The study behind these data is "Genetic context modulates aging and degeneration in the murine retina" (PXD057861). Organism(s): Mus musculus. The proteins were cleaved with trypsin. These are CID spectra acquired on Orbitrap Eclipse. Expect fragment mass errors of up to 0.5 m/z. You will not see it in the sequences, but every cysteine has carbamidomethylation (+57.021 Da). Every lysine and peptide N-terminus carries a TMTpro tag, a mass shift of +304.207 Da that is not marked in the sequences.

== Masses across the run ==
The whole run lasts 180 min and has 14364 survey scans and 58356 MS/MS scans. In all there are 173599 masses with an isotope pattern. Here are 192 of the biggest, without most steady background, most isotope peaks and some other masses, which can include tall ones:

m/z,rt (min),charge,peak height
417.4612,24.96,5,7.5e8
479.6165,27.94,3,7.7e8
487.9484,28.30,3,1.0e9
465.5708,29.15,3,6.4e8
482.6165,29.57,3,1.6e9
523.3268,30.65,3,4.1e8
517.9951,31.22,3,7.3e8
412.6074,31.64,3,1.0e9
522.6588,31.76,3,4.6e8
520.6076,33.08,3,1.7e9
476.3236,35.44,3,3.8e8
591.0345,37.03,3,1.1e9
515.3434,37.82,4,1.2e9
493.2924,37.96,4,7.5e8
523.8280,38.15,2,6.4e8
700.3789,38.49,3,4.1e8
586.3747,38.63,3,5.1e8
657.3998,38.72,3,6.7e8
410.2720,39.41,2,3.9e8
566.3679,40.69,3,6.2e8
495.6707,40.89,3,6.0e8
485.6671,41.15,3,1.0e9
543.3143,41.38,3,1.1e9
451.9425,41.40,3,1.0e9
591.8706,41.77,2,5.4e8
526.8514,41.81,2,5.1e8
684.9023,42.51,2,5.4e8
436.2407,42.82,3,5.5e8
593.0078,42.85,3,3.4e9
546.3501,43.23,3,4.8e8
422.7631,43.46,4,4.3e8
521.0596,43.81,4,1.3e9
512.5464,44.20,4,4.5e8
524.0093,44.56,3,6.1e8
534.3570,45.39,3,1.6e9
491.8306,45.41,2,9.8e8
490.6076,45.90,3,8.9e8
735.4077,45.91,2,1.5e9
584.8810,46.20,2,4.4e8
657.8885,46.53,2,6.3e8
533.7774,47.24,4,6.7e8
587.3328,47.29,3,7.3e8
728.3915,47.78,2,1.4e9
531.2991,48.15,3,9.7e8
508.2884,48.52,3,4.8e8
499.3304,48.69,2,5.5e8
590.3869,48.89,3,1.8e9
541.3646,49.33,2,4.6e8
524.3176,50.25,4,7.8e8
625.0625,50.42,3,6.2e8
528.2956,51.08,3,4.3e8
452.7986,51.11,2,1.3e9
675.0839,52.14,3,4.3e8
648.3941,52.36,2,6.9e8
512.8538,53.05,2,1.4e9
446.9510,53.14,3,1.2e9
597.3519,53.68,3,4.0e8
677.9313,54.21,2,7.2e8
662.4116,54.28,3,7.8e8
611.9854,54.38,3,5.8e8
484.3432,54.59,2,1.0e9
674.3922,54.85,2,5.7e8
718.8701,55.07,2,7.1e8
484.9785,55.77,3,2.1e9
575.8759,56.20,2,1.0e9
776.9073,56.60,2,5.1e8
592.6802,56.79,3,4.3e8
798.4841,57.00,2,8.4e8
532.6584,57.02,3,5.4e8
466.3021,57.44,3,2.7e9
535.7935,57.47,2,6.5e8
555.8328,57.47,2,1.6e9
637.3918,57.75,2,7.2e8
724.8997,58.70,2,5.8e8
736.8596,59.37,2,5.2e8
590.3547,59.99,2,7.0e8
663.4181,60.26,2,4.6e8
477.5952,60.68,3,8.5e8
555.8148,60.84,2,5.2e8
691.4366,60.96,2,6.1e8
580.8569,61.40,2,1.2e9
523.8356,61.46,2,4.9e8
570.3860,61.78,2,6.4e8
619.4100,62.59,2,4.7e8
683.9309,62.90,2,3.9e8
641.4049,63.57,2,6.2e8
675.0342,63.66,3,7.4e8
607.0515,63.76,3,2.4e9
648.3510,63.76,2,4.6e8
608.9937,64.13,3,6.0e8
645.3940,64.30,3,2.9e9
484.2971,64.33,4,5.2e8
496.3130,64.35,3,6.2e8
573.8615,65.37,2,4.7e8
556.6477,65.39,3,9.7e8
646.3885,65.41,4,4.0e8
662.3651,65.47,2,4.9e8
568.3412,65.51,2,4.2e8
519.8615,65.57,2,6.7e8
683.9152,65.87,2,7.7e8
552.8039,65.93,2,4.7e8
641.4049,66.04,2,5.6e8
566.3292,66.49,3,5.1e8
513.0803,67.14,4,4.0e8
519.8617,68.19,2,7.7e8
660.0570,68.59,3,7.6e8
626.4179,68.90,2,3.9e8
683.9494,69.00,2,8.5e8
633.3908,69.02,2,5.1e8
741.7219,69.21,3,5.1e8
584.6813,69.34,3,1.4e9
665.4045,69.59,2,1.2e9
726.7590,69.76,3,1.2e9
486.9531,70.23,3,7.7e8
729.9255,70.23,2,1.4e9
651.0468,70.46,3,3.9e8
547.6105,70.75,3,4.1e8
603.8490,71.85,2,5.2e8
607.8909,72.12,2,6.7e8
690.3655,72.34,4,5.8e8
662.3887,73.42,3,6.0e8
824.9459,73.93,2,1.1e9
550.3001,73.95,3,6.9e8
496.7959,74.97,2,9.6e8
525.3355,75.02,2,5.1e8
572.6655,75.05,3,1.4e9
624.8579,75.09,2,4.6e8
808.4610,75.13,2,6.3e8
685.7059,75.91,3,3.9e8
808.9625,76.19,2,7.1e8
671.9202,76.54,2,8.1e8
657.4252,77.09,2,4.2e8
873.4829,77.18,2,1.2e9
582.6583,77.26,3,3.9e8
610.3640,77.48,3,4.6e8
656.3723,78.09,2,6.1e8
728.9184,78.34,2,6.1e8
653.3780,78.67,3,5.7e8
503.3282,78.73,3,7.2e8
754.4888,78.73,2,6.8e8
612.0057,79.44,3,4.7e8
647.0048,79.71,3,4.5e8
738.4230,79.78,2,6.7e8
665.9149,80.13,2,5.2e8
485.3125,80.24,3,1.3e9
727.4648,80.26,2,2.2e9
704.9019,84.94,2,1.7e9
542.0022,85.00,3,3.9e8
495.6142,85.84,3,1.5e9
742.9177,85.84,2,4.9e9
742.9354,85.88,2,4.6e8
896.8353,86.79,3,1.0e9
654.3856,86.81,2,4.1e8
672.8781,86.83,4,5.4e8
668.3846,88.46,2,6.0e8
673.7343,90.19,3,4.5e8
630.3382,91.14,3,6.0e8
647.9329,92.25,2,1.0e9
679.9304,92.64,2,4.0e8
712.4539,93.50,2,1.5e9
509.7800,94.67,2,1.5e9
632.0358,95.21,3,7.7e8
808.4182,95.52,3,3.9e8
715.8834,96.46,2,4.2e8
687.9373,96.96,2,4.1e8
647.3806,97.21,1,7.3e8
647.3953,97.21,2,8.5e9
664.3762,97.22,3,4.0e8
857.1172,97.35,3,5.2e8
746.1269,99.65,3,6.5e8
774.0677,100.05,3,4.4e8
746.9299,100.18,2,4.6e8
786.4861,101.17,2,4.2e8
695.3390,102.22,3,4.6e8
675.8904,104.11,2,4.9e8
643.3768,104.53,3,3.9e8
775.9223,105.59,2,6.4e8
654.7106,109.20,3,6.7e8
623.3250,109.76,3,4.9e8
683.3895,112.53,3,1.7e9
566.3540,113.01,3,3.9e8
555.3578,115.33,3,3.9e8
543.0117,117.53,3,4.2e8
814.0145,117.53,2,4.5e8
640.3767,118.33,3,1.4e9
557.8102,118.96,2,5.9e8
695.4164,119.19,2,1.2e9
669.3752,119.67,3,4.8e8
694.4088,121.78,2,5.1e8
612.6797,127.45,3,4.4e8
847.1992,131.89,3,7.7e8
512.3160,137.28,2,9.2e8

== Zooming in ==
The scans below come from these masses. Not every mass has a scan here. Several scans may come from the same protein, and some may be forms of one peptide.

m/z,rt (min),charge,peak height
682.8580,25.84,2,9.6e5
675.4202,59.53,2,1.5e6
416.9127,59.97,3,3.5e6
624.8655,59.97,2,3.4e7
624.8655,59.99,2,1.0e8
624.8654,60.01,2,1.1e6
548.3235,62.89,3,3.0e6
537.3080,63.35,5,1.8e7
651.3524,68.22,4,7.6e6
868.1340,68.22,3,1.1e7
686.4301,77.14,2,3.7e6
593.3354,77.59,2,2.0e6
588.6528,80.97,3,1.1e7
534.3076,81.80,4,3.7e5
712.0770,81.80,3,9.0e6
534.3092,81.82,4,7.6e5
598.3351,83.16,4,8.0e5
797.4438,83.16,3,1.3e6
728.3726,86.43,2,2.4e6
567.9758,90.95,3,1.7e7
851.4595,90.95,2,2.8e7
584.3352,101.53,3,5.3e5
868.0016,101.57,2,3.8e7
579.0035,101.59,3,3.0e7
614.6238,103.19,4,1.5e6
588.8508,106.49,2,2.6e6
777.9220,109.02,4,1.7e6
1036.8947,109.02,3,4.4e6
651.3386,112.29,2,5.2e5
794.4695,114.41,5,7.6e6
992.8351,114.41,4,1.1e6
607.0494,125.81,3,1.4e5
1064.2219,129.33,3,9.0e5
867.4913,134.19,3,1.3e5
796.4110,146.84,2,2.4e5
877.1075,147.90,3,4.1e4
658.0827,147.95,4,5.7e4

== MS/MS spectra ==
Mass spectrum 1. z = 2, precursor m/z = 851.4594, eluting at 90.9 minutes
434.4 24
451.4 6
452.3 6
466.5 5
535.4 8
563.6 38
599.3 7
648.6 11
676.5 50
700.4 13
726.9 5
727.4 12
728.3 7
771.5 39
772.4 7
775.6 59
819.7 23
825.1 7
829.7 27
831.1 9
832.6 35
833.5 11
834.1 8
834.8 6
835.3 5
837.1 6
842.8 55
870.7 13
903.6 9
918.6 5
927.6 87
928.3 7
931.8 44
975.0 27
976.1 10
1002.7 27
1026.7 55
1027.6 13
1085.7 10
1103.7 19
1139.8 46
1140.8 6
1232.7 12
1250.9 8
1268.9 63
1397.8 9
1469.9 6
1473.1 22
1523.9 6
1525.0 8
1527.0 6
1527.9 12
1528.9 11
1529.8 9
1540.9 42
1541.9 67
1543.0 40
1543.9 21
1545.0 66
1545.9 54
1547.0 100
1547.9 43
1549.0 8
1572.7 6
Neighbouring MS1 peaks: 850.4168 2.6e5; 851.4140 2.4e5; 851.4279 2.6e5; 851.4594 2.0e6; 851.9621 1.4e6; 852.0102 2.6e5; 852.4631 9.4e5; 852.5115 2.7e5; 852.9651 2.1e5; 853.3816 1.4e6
Suggested sequence: EEIVGVATFYNR [99%]
From: Rod cGMP-specific 3',5'-cyclic phosphodiesterase subunit beta (Pde6b, P23440) (or a close relative)
Interpreted peaks:
434.4,b1
452.3,y3
535.4,a2
563.6,b2
599.3,y4
648.6,a3
676.5,b3
700.4,y5
771.5,y6
772.4,y6 isotope
775.6,b4
832.6,b5
833.5,b5 isotope
842.8,prec-H2O++
870.7,y7
927.6,y8
931.8,b6
1002.7,b7
1026.7,y9
1027.6,y9 isotope
1085.7,b8-H2O
1103.7,b8
1139.8,y10
1140.8,y10 isotope
1232.7,b9-H2O
1250.9,b9
1268.9,y11
1527.9,b11
1528.9,b11 isotope

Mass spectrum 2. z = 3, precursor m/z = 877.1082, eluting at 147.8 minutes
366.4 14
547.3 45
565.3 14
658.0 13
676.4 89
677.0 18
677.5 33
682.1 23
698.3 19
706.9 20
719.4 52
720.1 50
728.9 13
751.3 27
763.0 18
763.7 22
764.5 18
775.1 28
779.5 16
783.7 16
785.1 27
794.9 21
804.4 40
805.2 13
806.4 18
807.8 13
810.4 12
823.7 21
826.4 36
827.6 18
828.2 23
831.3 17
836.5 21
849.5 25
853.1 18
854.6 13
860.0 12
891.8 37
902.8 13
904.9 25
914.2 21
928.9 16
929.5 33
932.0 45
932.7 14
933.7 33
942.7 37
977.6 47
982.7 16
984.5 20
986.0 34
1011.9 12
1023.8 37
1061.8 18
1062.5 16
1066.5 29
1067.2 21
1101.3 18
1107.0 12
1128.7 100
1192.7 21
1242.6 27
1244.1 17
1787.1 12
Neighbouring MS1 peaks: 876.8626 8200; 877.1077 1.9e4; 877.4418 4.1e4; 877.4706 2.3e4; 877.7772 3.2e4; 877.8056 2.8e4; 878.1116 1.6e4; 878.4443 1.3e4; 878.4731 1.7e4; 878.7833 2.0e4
Suggested sequence: EFFDVWPVLMGEAQPYSGPR [90%]
From: Rod cGMP-specific 3',5'-cyclic phosphodiesterase subunit beta (Pde6b, P23440)
Interpreted peaks:
676.4,y6
751.3,y14++
785.1,b10++
804.4,y7
942.7,b5
977.6,b14++
1061.8,y10
1128.7,b6
1192.7,y11
1787.1,y16

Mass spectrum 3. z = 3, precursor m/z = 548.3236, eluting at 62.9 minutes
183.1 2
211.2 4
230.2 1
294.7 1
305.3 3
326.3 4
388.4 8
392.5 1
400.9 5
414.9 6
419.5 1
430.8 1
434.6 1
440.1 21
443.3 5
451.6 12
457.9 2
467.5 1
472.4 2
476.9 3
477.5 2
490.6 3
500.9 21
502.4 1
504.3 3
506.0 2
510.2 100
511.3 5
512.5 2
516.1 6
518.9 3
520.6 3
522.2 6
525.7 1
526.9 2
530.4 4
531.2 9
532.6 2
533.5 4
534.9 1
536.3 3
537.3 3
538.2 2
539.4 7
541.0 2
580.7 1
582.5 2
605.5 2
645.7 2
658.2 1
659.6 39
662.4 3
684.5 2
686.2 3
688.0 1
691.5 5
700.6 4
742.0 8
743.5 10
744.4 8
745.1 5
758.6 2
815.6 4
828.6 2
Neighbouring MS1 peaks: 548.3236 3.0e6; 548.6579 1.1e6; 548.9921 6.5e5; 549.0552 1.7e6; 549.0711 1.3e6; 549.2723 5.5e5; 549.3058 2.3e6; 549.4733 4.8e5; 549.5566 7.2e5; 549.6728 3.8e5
Suggested sequence: EAWHGKPLP [50%]
From: Transketolase (Tkt, P40142), if the peptide is right
Interpreted peaks:
211.2,y2-H2O
326.3,y3
414.9,b4++
440.1,b6+++
443.3,b5++
476.9,y6++
510.2,b8+++
659.6,b6++
691.5,b3
758.6,y4
815.6,y5
828.6,b4

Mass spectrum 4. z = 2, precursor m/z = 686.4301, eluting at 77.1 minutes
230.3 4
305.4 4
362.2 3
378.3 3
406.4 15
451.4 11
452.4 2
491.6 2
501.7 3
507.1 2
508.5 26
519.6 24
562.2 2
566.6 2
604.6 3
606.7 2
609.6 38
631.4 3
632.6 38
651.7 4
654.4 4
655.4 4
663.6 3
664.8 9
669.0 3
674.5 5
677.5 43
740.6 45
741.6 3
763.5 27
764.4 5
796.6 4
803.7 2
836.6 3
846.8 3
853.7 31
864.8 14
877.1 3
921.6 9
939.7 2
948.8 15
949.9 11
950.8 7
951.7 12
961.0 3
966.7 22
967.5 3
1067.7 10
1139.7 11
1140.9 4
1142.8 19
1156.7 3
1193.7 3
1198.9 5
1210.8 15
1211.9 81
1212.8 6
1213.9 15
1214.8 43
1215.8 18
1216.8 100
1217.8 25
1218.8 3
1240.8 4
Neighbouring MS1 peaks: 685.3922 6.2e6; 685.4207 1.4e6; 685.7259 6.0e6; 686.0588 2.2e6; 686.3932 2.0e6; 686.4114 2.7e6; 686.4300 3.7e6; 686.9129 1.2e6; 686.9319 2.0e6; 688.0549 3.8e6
Suggested sequence: TLLMTGK [99%]
From: Rod cGMP-specific 3',5'-cyclic phosphodiesterase subunit beta (Pde6b, P23440)
Interpreted peaks:
406.4,b1
451.4,y1
452.4,y1 isotope
508.5,y2
519.6,b2
604.6,a3
609.6,y3
632.6,b3
677.5,prec-H2O++
740.6,y4
741.6,y4 isotope
763.5,b4
764.4,b4 isotope
846.8,b5-H2O
853.7,y5
864.8,b5
921.6,b6
948.8,y6-H2O
949.9,y6-H2O isotope
966.7,y6

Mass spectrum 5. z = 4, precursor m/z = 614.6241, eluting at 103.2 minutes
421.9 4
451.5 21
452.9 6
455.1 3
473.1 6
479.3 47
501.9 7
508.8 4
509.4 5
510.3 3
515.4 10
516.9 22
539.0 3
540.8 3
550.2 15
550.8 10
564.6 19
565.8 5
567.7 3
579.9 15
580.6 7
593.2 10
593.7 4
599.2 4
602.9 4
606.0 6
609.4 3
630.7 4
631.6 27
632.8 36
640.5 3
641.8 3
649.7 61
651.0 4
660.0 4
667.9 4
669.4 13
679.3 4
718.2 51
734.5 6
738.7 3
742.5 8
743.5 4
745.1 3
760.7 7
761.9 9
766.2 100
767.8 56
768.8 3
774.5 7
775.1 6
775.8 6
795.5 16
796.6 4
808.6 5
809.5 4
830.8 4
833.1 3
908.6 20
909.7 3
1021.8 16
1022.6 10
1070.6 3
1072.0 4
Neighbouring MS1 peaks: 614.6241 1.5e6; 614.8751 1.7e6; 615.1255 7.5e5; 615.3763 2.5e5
Suggested sequence: VIDYILHGKEDIK [99%]
From: Rod cGMP-specific 3',5'-cyclic phosphodiesterase subunit beta (Pde6b, P23440) (or a close relative)
Interpreted peaks:
451.5,y1
479.3,y7+++
516.9,y8+++
550.2,b9+++
564.6,y2
565.8,y2 isotope
579.9,b7++
631.6,b11+++
632.8,b3
649.7,y6++
669.4,b12+++
718.2,y7++
795.5,b4
796.6,b4 isotope
808.6,y4
908.6,b5
909.7,b5 isotope
1021.8,b6

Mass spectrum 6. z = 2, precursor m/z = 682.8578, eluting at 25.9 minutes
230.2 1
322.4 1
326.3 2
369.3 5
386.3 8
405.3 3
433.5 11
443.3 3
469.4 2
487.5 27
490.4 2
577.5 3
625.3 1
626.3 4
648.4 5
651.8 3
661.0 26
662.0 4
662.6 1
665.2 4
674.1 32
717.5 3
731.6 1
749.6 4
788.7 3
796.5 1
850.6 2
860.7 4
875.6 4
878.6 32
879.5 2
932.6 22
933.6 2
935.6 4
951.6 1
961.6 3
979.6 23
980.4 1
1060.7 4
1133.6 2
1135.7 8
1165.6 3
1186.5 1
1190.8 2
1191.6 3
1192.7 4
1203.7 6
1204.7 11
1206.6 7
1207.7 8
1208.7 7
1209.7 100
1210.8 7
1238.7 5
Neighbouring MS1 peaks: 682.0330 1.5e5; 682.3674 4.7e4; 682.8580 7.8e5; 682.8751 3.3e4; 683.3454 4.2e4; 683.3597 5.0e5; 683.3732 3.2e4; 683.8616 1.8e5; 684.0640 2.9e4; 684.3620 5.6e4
Suggested sequence: QGSATETPGGR [99%]
From: LBH domain containing 1 (Lbhd1, A0A087WPA0)
Interpreted peaks:
369.3,y4-NH3
386.3,y4
405.3,a1
433.5,b1
469.4,y5-H2O
487.5,y5
490.4,b2
577.5,b3
648.4,b4
674.1,prec-H2O++
717.5,y7
749.6,b5
860.7,b6-H2O
875.6,y9
878.6,b6
879.5,b6 isotope
932.6,y10
933.6,y10 isotope
961.6,b7-H2O
979.6,b7
1190.8,b10

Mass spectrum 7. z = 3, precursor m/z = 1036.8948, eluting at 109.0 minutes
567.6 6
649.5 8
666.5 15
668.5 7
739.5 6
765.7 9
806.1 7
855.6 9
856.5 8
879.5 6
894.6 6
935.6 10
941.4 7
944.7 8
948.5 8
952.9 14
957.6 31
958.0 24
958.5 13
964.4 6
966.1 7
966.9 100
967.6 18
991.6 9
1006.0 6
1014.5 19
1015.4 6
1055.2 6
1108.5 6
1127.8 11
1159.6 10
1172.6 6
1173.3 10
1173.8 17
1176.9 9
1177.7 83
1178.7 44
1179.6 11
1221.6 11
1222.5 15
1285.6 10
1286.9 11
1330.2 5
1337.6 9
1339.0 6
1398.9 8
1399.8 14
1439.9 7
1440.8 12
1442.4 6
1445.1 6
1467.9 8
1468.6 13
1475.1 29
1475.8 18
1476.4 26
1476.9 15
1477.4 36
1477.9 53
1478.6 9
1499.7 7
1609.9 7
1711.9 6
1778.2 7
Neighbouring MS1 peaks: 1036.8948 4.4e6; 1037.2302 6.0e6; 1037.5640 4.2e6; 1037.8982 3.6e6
Suggested sequence: MMTACDLSAITKPWEVQSK [99%]
From: Rod cGMP-specific 3',5'-cyclic phosphodiesterase subunit beta (Pde6b, P23440) (or a close relative)
Interpreted peaks:
567.6,b2
649.5,y3-NH3
666.5,y3
668.5,b3
739.5,b4
765.7,y4
894.6,y5
948.5,y11++
957.6,b12-H2O++
966.9,b12++
991.6,y12++
1006.0,b13-H2O++
1014.5,b6
1108.5,b14++
1127.8,b7
1159.6,y7-H2O
1172.6,b15++
1176.9,y15-H2O++
1177.7,y7
1178.7,y7 isotope
1221.6,y16++
1222.5,b16++
1285.6,b9
1337.6,y18++
1398.9,b10
1499.7,b11
1609.9,y8

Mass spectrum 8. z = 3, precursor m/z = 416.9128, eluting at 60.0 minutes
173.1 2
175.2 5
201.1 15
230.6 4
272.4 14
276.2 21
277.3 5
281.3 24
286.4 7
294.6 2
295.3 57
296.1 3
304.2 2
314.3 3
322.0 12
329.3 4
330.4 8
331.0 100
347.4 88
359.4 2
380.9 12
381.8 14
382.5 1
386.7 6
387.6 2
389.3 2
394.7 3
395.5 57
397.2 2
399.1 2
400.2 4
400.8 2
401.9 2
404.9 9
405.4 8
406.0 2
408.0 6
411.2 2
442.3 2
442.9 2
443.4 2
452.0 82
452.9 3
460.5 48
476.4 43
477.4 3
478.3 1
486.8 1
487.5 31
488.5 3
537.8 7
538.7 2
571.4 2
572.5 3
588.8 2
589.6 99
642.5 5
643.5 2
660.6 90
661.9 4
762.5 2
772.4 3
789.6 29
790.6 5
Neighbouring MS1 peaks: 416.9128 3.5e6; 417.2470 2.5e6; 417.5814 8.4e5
Suggested sequence: NGIAELATR [99%]
From: Rod cGMP-specific 3',5'-cyclic phosphodiesterase subunit beta (Pde6b, P23440) (or a close relative)
Interpreted peaks:
276.2,y2
295.3,y5++
322.0,b4-H2O++ or y6-H2O++
329.3,y3-H2O
330.4,y3-NH3
331.0,y6++ or b4++
347.4,y3
395.5,b5++
452.0,b6++
460.5,y4
476.4,b2
477.4,b2 isotope
487.5,b7++
589.6,b3 or y5
660.6,y6 or b4
789.6,b5
790.6,b5 isotope

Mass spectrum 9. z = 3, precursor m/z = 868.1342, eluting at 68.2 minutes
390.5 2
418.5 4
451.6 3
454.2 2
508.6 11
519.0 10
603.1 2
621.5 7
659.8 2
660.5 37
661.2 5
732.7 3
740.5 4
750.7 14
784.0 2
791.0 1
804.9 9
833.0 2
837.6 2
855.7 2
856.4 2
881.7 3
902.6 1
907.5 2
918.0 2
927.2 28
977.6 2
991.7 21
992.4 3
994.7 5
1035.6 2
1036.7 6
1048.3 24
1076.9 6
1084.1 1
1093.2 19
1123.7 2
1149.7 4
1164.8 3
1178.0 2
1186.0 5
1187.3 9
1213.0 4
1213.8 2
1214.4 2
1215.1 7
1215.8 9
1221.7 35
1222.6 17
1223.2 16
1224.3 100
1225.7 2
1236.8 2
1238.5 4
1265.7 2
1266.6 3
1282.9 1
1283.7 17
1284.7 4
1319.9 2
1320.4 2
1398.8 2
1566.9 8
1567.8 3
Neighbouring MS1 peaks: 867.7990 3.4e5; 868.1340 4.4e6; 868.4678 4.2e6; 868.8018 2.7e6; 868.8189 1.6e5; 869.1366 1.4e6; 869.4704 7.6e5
Suggested sequence: LGKEPADCEEDELGK [99%]
From: Rod cGMP-specific 3',5'-cyclic phosphodiesterase subunit beta (Pde6b, P23440)
Interpreted peaks:
418.5,b1
451.6,y1
508.6,y2
519.0,b4++
603.1,b6++
621.5,y3
660.5,b7++
740.5,b8++
750.7,y4
804.9,b9++
927.2,b11++
977.6,y6-NH3
991.7,b12++
994.7,y6
1036.7,b4
1048.3,b13++
1076.9,b14++
1093.2,y14++
1123.7,y7
1283.7,y8
1284.7,y8 isotope
1319.9,b7
1398.8,y9
1566.9,y11
1567.8,y11 isotope

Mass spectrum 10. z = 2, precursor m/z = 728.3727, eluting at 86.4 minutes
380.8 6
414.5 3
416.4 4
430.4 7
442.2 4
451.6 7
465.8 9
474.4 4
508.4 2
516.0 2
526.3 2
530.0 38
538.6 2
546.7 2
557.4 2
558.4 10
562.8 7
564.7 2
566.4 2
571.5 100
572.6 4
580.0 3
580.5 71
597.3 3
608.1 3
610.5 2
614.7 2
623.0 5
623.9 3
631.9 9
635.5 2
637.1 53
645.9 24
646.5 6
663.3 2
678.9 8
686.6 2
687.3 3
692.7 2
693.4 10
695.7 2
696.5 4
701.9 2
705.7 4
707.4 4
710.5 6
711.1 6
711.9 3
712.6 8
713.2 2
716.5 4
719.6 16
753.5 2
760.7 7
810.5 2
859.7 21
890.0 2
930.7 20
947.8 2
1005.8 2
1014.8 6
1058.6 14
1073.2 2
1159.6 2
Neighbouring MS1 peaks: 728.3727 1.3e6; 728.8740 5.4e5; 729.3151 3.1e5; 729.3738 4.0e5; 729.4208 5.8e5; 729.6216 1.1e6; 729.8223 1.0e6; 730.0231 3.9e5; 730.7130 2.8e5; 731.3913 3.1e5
Suggested sequence: HGFNVAQTMF [99%]
From: Rod cGMP-specific 3',5'-cyclic phosphodiesterase subunit beta (Pde6b, P23440)
Interpreted peaks:
414.5,a1
442.2,b1
465.8,b6++
530.0,b7++
571.5,b8-H2O++
580.5,b8++
597.3,y5
637.1,b9-H2O++
645.9,b9++
646.5,b3
696.5,y6
719.6,prec-H2O++
760.7,b4
810.5,y7
859.7,b5
930.7,b6
1014.8,y9
1058.6,b7
1159.6,b8

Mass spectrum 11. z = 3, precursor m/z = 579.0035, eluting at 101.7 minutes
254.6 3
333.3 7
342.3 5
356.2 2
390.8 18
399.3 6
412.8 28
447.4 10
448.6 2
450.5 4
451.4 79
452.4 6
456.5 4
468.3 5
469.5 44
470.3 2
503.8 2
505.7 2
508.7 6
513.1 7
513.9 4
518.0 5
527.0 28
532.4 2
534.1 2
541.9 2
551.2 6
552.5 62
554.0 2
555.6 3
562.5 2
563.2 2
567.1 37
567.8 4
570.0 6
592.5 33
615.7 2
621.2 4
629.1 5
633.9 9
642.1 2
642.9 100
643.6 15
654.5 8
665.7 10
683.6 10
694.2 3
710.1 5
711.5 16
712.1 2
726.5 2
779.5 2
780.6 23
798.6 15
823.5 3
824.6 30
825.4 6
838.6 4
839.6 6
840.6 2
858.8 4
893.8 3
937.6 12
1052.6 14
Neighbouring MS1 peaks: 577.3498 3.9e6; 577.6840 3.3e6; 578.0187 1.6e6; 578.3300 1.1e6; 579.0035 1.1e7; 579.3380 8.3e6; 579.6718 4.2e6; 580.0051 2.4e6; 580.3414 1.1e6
Suggested sequence: YSVGLLDMTK [99%]
From: Rod cGMP-specific 3',5'-cyclic phosphodiesterase subunit beta (Pde6b, P23440) (or a close relative)
Interpreted peaks:
342.3,y3++
412.8,b5++
447.4,y5-H2O++
451.4,y1
452.4,y1 isotope
456.5,y5++
468.3,b1
469.5,b6++
513.1,y6++
527.0,b7++
552.5,y2
592.5,b8++
633.9,b9-H2O++
642.9,b9++
654.5,b3
683.6,y3
711.5,b4
780.6,y4-H2O
798.6,y4
824.6,b5
825.4,b5 isotope
937.6,b6
1052.6,b7

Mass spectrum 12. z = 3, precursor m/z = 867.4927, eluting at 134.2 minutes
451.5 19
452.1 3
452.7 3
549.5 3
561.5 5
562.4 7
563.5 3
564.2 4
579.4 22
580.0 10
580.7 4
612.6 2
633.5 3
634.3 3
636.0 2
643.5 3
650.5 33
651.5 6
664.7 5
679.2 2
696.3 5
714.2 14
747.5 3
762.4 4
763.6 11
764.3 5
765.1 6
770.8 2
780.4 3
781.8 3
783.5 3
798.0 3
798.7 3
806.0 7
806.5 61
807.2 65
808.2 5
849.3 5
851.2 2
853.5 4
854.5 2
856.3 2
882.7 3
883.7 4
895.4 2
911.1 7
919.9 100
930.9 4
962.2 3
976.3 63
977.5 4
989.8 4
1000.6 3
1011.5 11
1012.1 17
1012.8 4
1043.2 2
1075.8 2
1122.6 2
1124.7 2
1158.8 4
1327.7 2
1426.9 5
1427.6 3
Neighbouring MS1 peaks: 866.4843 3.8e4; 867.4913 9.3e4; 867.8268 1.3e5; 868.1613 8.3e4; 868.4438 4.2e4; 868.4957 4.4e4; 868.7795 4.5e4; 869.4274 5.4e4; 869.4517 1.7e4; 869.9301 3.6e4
Suggested sequence: FLSMVNTDDVNAIILAQK [99%]
From: KxDL motif-containing protein 1 (Kxd1, E9Q4P0)
Interpreted peaks:
451.5,y1
562.4,y2-NH3
563.5,y2-NH3 isotope
579.4,y2
650.5,y3
651.5,y3 isotope
714.2,b10++
763.6,y4
783.5,b4
806.5,b12++
882.7,b5
919.9,b14++
976.3,b15++
989.8,y6
1011.5,b16++
1327.7,b9
1426.9,b10

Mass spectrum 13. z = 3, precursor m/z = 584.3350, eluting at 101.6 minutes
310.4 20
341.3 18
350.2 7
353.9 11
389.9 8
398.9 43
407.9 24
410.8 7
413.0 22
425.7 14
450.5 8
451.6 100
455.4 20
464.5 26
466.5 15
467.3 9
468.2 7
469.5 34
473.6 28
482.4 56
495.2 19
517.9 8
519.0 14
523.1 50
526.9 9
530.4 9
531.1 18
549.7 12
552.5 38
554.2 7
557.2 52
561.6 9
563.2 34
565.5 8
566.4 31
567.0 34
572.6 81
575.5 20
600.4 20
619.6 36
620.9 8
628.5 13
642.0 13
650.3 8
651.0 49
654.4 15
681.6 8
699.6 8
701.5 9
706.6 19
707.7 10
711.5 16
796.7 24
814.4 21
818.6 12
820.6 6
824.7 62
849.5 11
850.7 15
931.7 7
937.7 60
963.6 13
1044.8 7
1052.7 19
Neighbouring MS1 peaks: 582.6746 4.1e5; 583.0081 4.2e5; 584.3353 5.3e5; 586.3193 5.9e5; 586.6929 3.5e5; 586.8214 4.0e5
Compared with scan 11, this peptide measures about 15.99 Da heavier. The peaks in common include that scan's b5, b5++, b6, b6++, b7, b7++, y1 and y2. Shifted by that mass, divided by the ion's charge: that scan's b8++ to 600.4, b9++ to 651.0, y3 to 699.6, y3++ to 350.2, y4 to 814.4.
Suggested sequence: YSVGLLDM[Oxidation]TK [99%]
From: Rod cGMP-specific 3',5'-cyclic phosphodiesterase subunit beta (Pde6b, P23440) (or a close relative)
Interpreted peaks:
350.2,y3++
407.9,y4++
413.0,b5++
451.6,y1
464.5,y5++
469.5,b6++
517.9,b7-H2O++
526.9,b7++
549.7,y7++
552.5,y2
600.4,b8++
651.0,b9++
654.4,b3
699.6,y3
711.5,b4
814.4,y4
824.7,b5
937.7,b6
1052.7,b7

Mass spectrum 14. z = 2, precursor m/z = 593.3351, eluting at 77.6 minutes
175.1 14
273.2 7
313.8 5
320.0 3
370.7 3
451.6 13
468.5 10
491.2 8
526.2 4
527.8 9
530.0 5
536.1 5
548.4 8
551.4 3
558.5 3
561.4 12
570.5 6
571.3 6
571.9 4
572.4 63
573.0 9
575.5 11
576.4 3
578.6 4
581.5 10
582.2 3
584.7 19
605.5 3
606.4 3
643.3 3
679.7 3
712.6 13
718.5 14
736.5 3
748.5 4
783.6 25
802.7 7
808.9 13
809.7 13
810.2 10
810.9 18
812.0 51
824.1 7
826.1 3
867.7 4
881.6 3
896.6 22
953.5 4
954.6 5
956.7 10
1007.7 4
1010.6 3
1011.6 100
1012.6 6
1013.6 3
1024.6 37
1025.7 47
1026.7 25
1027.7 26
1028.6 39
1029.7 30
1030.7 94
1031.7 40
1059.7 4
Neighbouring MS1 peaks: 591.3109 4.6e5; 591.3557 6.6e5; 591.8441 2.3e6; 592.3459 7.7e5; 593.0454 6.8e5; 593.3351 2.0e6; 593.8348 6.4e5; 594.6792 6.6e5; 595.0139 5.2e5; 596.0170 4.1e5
Suggested sequence: YLMAIDR [98%]
From: N6-Methyl-AMP deaminase (Mapda, Q80SY6)
Interpreted peaks:
175.1,y1
273.2,y2-NH3
468.5,b1
581.5,b2
584.7,prec-H2O++
605.5,y5
712.6,b3
718.5,y6
783.6,b4
896.6,b5
1011.6,b6
1012.6,b6 isotope

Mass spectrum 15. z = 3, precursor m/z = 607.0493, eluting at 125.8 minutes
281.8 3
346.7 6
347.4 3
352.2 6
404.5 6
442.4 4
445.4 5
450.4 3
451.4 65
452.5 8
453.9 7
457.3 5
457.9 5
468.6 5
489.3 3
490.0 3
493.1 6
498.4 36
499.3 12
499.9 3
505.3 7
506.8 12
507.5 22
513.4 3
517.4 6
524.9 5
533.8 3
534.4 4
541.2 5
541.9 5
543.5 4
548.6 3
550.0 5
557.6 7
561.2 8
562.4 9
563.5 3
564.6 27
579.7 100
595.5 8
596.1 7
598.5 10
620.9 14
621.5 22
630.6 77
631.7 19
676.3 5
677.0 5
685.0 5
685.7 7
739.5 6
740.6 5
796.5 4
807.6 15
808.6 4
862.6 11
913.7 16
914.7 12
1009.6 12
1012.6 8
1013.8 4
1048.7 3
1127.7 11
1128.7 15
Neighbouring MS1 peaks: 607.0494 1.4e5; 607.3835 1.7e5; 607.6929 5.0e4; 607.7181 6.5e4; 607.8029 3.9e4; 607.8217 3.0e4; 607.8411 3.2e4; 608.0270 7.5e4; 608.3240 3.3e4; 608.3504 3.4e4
Suggested sequence: LVIPWVDIQK [99%]
From: TBC1 domain family member 8 (Tbc1d8, Q9Z1A9)
Interpreted peaks:
451.4,y1
452.5,y1 isotope
453.9,y5++
506.8,b6++
517.4,b2
562.4,y2-NH3
563.5,y2-NH3 isotope
564.6,b7++
579.7,y2
595.5,y7++
620.9,b8++
630.6,b3
631.7,b3 isotope
685.0,b9++
807.6,y4
808.6,y4 isotope
913.7,b5
1012.6,b6
1127.7,b7

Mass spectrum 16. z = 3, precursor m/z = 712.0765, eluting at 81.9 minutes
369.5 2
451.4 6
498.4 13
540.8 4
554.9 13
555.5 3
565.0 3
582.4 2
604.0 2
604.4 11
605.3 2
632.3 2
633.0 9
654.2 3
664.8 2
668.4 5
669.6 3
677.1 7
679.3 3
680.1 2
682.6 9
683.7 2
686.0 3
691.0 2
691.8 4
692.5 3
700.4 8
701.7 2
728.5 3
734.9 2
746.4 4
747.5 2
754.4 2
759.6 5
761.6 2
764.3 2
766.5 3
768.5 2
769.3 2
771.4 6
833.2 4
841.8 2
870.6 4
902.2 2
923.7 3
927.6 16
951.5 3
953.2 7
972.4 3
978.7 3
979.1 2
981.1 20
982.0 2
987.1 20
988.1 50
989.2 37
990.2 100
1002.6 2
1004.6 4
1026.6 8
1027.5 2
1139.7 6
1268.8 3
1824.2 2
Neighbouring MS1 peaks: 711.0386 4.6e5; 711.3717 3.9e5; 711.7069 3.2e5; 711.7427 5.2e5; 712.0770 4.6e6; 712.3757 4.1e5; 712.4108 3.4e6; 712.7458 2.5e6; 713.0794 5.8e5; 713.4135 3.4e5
Against scan 1, this peptide measures about 432.30 Da heavier. The peaks in common include scan 1's y5, y6, y7, y8, y9, y10 and y11.
Suggested sequence: KEEIVGVATFYNR [99%]
From: Rod cGMP-specific 3',5'-cyclic phosphodiesterase subunit beta (Pde6b, P23440) (or a close relative)
Interpreted peaks:
498.4,b3++
554.9,b4++
604.4,b5++
633.0,b6++
682.6,b7++
700.4,y5
759.6,b9-H2O++
768.5,b9++
771.4,y6
833.2,b10-H2O++
870.6,y7
923.7,b11++
927.6,y8
978.7,b3-NH3
1026.6,y9
1027.5,y9 isotope
1139.7,y10
1268.8,y11

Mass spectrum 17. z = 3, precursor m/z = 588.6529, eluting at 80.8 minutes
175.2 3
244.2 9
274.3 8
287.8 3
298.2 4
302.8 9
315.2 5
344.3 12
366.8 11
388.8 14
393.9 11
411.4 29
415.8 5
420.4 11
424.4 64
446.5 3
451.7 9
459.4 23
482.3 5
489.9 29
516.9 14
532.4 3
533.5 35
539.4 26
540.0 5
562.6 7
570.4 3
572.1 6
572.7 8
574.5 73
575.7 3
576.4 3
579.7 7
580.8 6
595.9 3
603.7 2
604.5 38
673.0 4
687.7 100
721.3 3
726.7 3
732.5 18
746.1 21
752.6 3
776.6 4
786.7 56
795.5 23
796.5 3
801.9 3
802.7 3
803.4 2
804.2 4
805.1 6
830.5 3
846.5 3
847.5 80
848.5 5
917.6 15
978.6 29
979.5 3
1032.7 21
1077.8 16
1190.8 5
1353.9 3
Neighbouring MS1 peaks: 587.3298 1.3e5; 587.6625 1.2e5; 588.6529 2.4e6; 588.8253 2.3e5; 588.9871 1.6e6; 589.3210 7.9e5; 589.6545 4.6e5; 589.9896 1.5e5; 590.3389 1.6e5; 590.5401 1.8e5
Suggested sequence: DIAQDMVLYHVR [99%]
From: Rod cGMP-specific 3',5'-cyclic phosphodiesterase subunit beta (Pde6b, P23440)
Interpreted peaks:
175.2,y1
274.3,y2
287.8,y4++
302.8,b3++
344.3,y5++
366.8,b4++
393.9,y6++
411.4,y3
420.4,b1
424.4,b5++
459.4,y7++
489.9,b6++
516.9,y8++
533.5,b2
539.4,b7++
572.1,y9-H2O++
574.5,y4
575.7,y4 isotope
595.9,b8++
604.5,b3
673.0,y11++
687.7,y5
732.5,b4
746.1,b10++
786.7,y6 or b11-H2O++
795.5,b11++
830.5,b5-NH3
847.5,b5
848.5,b5 isotope
917.6,y7
978.6,b6
979.5,b6 isotope
1032.7,y8
1077.8,b7
1190.8,b8
1353.9,b9

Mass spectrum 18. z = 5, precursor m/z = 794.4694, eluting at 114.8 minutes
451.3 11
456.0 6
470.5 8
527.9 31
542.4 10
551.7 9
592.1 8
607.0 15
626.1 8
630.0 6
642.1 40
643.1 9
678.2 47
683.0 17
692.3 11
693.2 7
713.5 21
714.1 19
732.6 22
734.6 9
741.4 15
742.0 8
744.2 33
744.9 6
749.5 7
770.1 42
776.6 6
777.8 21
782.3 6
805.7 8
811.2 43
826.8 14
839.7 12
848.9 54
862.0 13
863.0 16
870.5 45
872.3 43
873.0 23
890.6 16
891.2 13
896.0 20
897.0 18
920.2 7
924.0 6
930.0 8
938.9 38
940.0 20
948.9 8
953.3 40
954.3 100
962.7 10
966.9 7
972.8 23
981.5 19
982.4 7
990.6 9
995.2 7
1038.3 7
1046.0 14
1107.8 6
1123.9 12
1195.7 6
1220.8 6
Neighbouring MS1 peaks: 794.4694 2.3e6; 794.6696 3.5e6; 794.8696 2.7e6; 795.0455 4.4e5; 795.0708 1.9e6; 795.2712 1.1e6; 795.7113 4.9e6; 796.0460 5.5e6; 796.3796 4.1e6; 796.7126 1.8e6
Suggested sequence: SKDDQVTVIGAGVTLHEALAAAESLKK [99%]
From: Transketolase (Tkt, P40142)
Interpreted peaks:
451.3,y1
470.5,b3++
527.9,b4++
542.4,y4++
592.1,b5++
607.0,y5++
678.2,y7++
713.5,y8++
741.4,b8++
744.2,b16+++
749.5,y16+++
770.1,y9++
805.7,y10++
811.2,b18+++
826.8,b10++
848.9,b19+++
862.0,b11++
872.3,b20+++
896.0,b21+++
962.7,b23+++
981.5,b14-H2O++
990.6,b14++
995.2,y13++
1038.3,b15-H2O++
1046.0,y14++
1123.9,y16++
1195.7,y5-NH3

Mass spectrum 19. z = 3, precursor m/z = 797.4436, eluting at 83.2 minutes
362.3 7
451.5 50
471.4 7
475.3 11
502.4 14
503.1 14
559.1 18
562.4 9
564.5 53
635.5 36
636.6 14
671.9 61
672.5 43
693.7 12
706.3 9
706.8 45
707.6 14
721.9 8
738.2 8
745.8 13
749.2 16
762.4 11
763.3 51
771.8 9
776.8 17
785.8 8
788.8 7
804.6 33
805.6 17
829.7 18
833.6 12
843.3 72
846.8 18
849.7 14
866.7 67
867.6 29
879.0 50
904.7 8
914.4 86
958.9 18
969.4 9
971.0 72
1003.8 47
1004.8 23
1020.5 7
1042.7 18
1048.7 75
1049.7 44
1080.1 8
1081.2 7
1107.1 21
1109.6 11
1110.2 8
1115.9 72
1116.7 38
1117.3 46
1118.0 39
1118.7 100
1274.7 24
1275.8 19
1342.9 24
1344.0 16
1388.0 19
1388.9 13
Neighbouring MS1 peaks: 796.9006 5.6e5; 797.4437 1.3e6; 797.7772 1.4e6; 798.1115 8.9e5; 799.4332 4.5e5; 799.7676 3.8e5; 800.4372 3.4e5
Suggested sequence: GISNQPFPELHCAALK [99%]
From: 26S proteasome non-ATPase regulatory subunit 5 (Psmd5, Q8BJY1)
Interpreted peaks:
362.3,b1
451.5,y1
475.3,b2
502.4,y6++
559.1,y7++
562.4,b3
564.5,y2
635.5,y3
636.6,y3 isotope
671.9,y9++
706.8,y4
707.6,y4 isotope
745.8,y10++
763.3,b11++
804.6,b5
805.6,b5 isotope
843.3,b12++
866.7,y5
867.6,y5 isotope
914.4,b14++
958.9,y14++
1003.8,y6
1004.8,y6 isotope
1048.7,b7
1049.7,b7 isotope
1274.7,b9
1275.8,b9 isotope
1342.9,y9
1344.0,y9 isotope
1388.0,b10
1388.9,b10 isotope

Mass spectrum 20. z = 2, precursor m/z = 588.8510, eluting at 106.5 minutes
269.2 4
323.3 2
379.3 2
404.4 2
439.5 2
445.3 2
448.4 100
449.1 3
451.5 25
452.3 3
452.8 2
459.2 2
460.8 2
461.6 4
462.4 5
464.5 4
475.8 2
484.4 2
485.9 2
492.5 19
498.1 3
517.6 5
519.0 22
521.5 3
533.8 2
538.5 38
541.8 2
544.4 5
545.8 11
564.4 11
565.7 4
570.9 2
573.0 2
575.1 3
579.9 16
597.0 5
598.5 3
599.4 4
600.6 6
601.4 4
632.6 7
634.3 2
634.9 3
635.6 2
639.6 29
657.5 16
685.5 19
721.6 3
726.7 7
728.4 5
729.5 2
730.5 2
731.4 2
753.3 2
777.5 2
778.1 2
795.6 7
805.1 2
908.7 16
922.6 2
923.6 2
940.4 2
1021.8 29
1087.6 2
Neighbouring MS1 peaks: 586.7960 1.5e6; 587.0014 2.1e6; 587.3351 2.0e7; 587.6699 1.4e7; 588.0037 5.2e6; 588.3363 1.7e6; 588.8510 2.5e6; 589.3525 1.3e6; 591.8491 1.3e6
Relative to scan 5, this peptide measures about 1278.78 Da lighter. Shared peaks include that scan's b3, b4, b5 and b6.
Suggested sequence: VIDYILH [55%]
From: Rod cGMP-specific 3',5'-cyclic phosphodiesterase subunit beta (Pde6b, P23440) (or a close relative), if the peptide is right
Interpreted peaks:
269.2,y2
404.4,b1
517.6,b2
579.9,prec-H2O++
632.6,b3
795.6,b4
908.7,b5
1021.8,b6

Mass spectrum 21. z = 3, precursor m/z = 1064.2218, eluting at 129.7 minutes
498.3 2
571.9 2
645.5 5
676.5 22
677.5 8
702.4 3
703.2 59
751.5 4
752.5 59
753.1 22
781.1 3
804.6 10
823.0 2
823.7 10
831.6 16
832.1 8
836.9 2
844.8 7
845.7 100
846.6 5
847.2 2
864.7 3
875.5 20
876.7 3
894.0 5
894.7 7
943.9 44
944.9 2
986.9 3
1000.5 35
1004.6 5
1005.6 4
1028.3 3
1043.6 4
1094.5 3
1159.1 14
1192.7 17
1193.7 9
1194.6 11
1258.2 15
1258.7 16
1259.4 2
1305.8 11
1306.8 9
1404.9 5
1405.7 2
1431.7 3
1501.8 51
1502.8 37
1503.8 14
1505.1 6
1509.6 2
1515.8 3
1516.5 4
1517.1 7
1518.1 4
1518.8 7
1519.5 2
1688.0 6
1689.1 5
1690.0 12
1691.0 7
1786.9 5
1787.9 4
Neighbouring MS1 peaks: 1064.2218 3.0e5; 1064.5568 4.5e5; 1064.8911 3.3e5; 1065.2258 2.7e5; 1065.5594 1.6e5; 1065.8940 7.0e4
Compared with scan 2, the neutral mass is about 561.34 Da heavier. The peaks in common include that scan's y6, y7, y11 and y14++. Shifted by that mass, divided by the ion's charge: scan 2's b6 to 1690.0 (b8 here), b14++ to 1258.2 (b16++ here).
Suggested sequence: EKEFFDVWPVLMGEAQPYSGPR [99%]
From: Rod cGMP-specific 3',5'-cyclic phosphodiesterase subunit beta (Pde6b, P23440)
Interpreted peaks:
676.5,y6
677.5,y6 isotope
703.2,y13++ or b6++
751.5,y14++
752.5,b7++
804.6,y7
844.8,y15++
845.7,b8++
875.5,y8
876.7,y8 isotope
943.9,b10++
1000.5,b11++
1004.6,y9
1043.6,y10-H2O
1094.5,b13++
1159.1,b14++
1192.7,y11
1193.7,y11 isotope
1194.6,b15++
1258.2,b16++
1305.8,y12
1501.8,y14
1502.8,y14 isotope
1688.0,y15
1689.1,y15 isotope
1690.0,b8
1691.0,b8 isotope

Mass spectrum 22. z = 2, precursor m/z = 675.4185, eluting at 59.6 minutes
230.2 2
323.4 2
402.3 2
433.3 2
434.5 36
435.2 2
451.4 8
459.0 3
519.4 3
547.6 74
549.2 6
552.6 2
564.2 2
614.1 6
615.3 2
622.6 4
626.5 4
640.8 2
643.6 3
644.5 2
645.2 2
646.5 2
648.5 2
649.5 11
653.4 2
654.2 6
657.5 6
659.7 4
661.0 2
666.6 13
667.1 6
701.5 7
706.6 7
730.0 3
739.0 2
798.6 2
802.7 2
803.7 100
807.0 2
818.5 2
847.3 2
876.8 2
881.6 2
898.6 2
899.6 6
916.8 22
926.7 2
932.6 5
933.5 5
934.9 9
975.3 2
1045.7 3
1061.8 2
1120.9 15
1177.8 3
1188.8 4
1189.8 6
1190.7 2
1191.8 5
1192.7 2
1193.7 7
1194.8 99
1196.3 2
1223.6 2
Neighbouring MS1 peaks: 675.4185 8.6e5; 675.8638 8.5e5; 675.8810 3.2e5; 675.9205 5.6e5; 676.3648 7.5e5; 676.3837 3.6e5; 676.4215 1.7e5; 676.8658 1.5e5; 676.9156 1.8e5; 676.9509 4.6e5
Suggested sequence: ELPGPTK [99%]
From: Rod cGMP-specific 3',5'-cyclic phosphodiesterase subunit beta (Pde6b, P23440)
Interpreted peaks:
434.5,b1
451.4,y1
459.0,y6++
519.4,a2
547.6,b2
552.6,y2
626.5,b3-H2O
649.5,y3
666.6,prec-H2O++
701.5,b4
706.6,y4
798.6,b5
803.7,y5
881.6,b6-H2O
916.8,y6

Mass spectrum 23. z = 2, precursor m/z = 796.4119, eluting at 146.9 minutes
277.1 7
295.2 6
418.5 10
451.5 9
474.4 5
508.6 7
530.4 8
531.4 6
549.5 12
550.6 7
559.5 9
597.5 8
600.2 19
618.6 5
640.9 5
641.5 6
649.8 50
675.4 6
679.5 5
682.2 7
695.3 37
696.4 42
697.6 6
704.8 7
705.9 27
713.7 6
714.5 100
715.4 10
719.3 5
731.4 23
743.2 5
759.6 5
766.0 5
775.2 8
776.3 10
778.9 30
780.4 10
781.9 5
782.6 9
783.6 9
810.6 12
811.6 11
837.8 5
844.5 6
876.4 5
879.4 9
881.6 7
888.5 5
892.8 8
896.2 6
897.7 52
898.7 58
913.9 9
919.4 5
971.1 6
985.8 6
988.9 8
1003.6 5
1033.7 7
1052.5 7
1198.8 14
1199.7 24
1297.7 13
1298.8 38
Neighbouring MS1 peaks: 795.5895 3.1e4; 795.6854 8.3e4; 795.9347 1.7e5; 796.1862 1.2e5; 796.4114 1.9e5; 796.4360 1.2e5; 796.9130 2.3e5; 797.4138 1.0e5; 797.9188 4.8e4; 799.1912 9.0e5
Suggested sequence: LMFNSPGFVEF [99%]
From: 26S proteasome non-ATPase regulatory subunit 5 (Psmd5, Q8BJY1)
Interpreted peaks:
277.1,y2-H2O
295.2,y2
418.5,b1
549.5,b2
695.3,y6
696.4,b3
782.6,y7 or a4
810.6,b4
879.4,b5-H2O or y8-NH3
897.7,b5
1033.7,b7-H2O
1198.8,b8
1297.7,b9

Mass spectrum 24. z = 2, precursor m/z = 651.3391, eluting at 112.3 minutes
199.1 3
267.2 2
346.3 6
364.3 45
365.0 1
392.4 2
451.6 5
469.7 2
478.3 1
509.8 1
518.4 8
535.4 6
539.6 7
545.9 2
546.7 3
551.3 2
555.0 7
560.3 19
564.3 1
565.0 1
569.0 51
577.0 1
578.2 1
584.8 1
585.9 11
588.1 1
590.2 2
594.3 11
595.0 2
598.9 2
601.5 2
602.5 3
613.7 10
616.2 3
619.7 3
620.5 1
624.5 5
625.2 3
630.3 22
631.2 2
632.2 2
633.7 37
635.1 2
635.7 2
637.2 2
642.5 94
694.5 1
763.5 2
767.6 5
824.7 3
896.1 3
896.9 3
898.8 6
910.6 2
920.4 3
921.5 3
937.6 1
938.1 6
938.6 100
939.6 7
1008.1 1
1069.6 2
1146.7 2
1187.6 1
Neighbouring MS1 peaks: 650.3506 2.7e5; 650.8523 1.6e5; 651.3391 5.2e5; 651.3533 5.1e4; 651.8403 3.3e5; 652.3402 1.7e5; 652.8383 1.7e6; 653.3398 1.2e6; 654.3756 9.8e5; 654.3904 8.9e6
Suggested sequence: SFLDGNPTF [99%]
From: Rod cGMP-specific 3',5'-cyclic phosphodiesterase subunit beta (Pde6b, P23440)
Interpreted peaks:
267.2,y2
346.3,y3-H2O
364.3,y3
518.4,y5-NH3
535.4,y5
624.5,a3
642.5,prec-H2O++
767.6,b4
824.7,b5
921.5,b6-NH3
938.6,b6
939.6,b6 isotope

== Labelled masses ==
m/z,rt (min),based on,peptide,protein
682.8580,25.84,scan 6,QGSATETPGGR,Lbhd1
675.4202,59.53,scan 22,ELPGPTK,Pde6b
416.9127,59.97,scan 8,NGIAELATR,Pde6b (or a close relative)
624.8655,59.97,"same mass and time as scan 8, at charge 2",NGIAELATR,Pde6b (or a close relative)
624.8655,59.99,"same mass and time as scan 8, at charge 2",NGIAELATR,Pde6b (or a close relative)
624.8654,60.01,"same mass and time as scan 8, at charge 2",NGIAELATR,Pde6b (or a close relative)
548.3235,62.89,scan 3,EAWHGKPLP (uncertain),"Tkt, if the peptide is right"
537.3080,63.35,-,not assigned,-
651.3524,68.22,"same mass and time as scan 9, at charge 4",LGKEPADCEEDELGK,Pde6b
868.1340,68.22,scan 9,LGKEPADCEEDELGK,Pde6b
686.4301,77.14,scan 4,TLLMTGK,Pde6b
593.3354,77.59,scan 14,YLMAIDR,Mapda
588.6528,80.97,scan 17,DIAQDMVLYHVR,Pde6b
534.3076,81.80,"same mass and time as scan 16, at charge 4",KEEIVGVATFYNR,Pde6b (or a close relative)
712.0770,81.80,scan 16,KEEIVGVATFYNR,Pde6b (or a close relative)
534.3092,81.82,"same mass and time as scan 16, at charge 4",KEEIVGVATFYNR,Pde6b (or a close relative)
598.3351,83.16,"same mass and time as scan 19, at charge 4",GISNQPFPELHCAALK,Psmd5
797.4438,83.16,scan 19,GISNQPFPELHCAALK,Psmd5
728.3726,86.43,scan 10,HGFNVAQTMF,Pde6b
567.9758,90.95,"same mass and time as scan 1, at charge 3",EEIVGVATFYNR,Pde6b (or a close relative)
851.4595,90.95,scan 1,EEIVGVATFYNR,Pde6b (or a close relative)
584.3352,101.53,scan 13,YSVGLLDM[Oxidation]TK,Pde6b (or a close relative)
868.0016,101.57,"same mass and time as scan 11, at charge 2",YSVGLLDMTK,Pde6b (or a close relative)
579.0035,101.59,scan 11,YSVGLLDMTK,Pde6b (or a close relative)
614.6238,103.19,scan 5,VIDYILHGKEDIK,Pde6b (or a close relative)
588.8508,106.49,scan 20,VIDYILH (uncertain),"Pde6b (or a close relative), if the peptide is right"
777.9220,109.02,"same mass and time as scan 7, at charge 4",MMTACDLSAITKPWEVQSK,Pde6b (or a close relative)
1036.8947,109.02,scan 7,MMTACDLSAITKPWEVQSK,Pde6b (or a close relative)
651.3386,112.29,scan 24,SFLDGNPTF,Pde6b
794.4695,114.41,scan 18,SKDDQVTVIGAGVTLHEALAAAESLKK,Tkt
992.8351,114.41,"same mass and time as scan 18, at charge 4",SKDDQVTVIGAGVTLHEALAAAESLKK,Tkt
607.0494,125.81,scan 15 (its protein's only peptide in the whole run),LVIPWVDIQK,Tbc1d8 (rests on one peptide)
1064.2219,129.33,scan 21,EKEFFDVWPVLMGEAQPYSGPR,Pde6b
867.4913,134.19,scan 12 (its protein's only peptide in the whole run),FLSMVNTDDVNAIILAQK,Kxd1 (rests on one peptide)
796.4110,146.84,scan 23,LMFNSPGFVEF,Psmd5
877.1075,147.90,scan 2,EFFDVWPVLMGEAQPYSGPR,Pde6b
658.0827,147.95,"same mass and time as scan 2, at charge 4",EFFDVWPVLMGEAQPYSGPR,Pde6b

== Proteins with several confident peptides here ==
- Scans 1, 2, 4, 5, 7, 8, 9, 10, 11, 13, 16, 17, 21, 22 and 24: 14 peptides of Rod cGMP-specific 3',5'-cyclic phosphodiesterase subunit beta (Pde6b, P23440). These scans cover residues 10-18, 101-109, 273-304, 316-328, 392-404, 446-457, 473-487, 492-498, 561-577 and 713-731 of its 856 residues. 6 of the peptides could also come from a close relative. Scan 20 may belong here too.
- Scans 19 and 23: 2 peptides of 26S proteasome non-ATPase regulatory subunit 5 (Psmd5, Q8BJY1). These scans cover residues 401-416 and 430-440 of its 504 residues.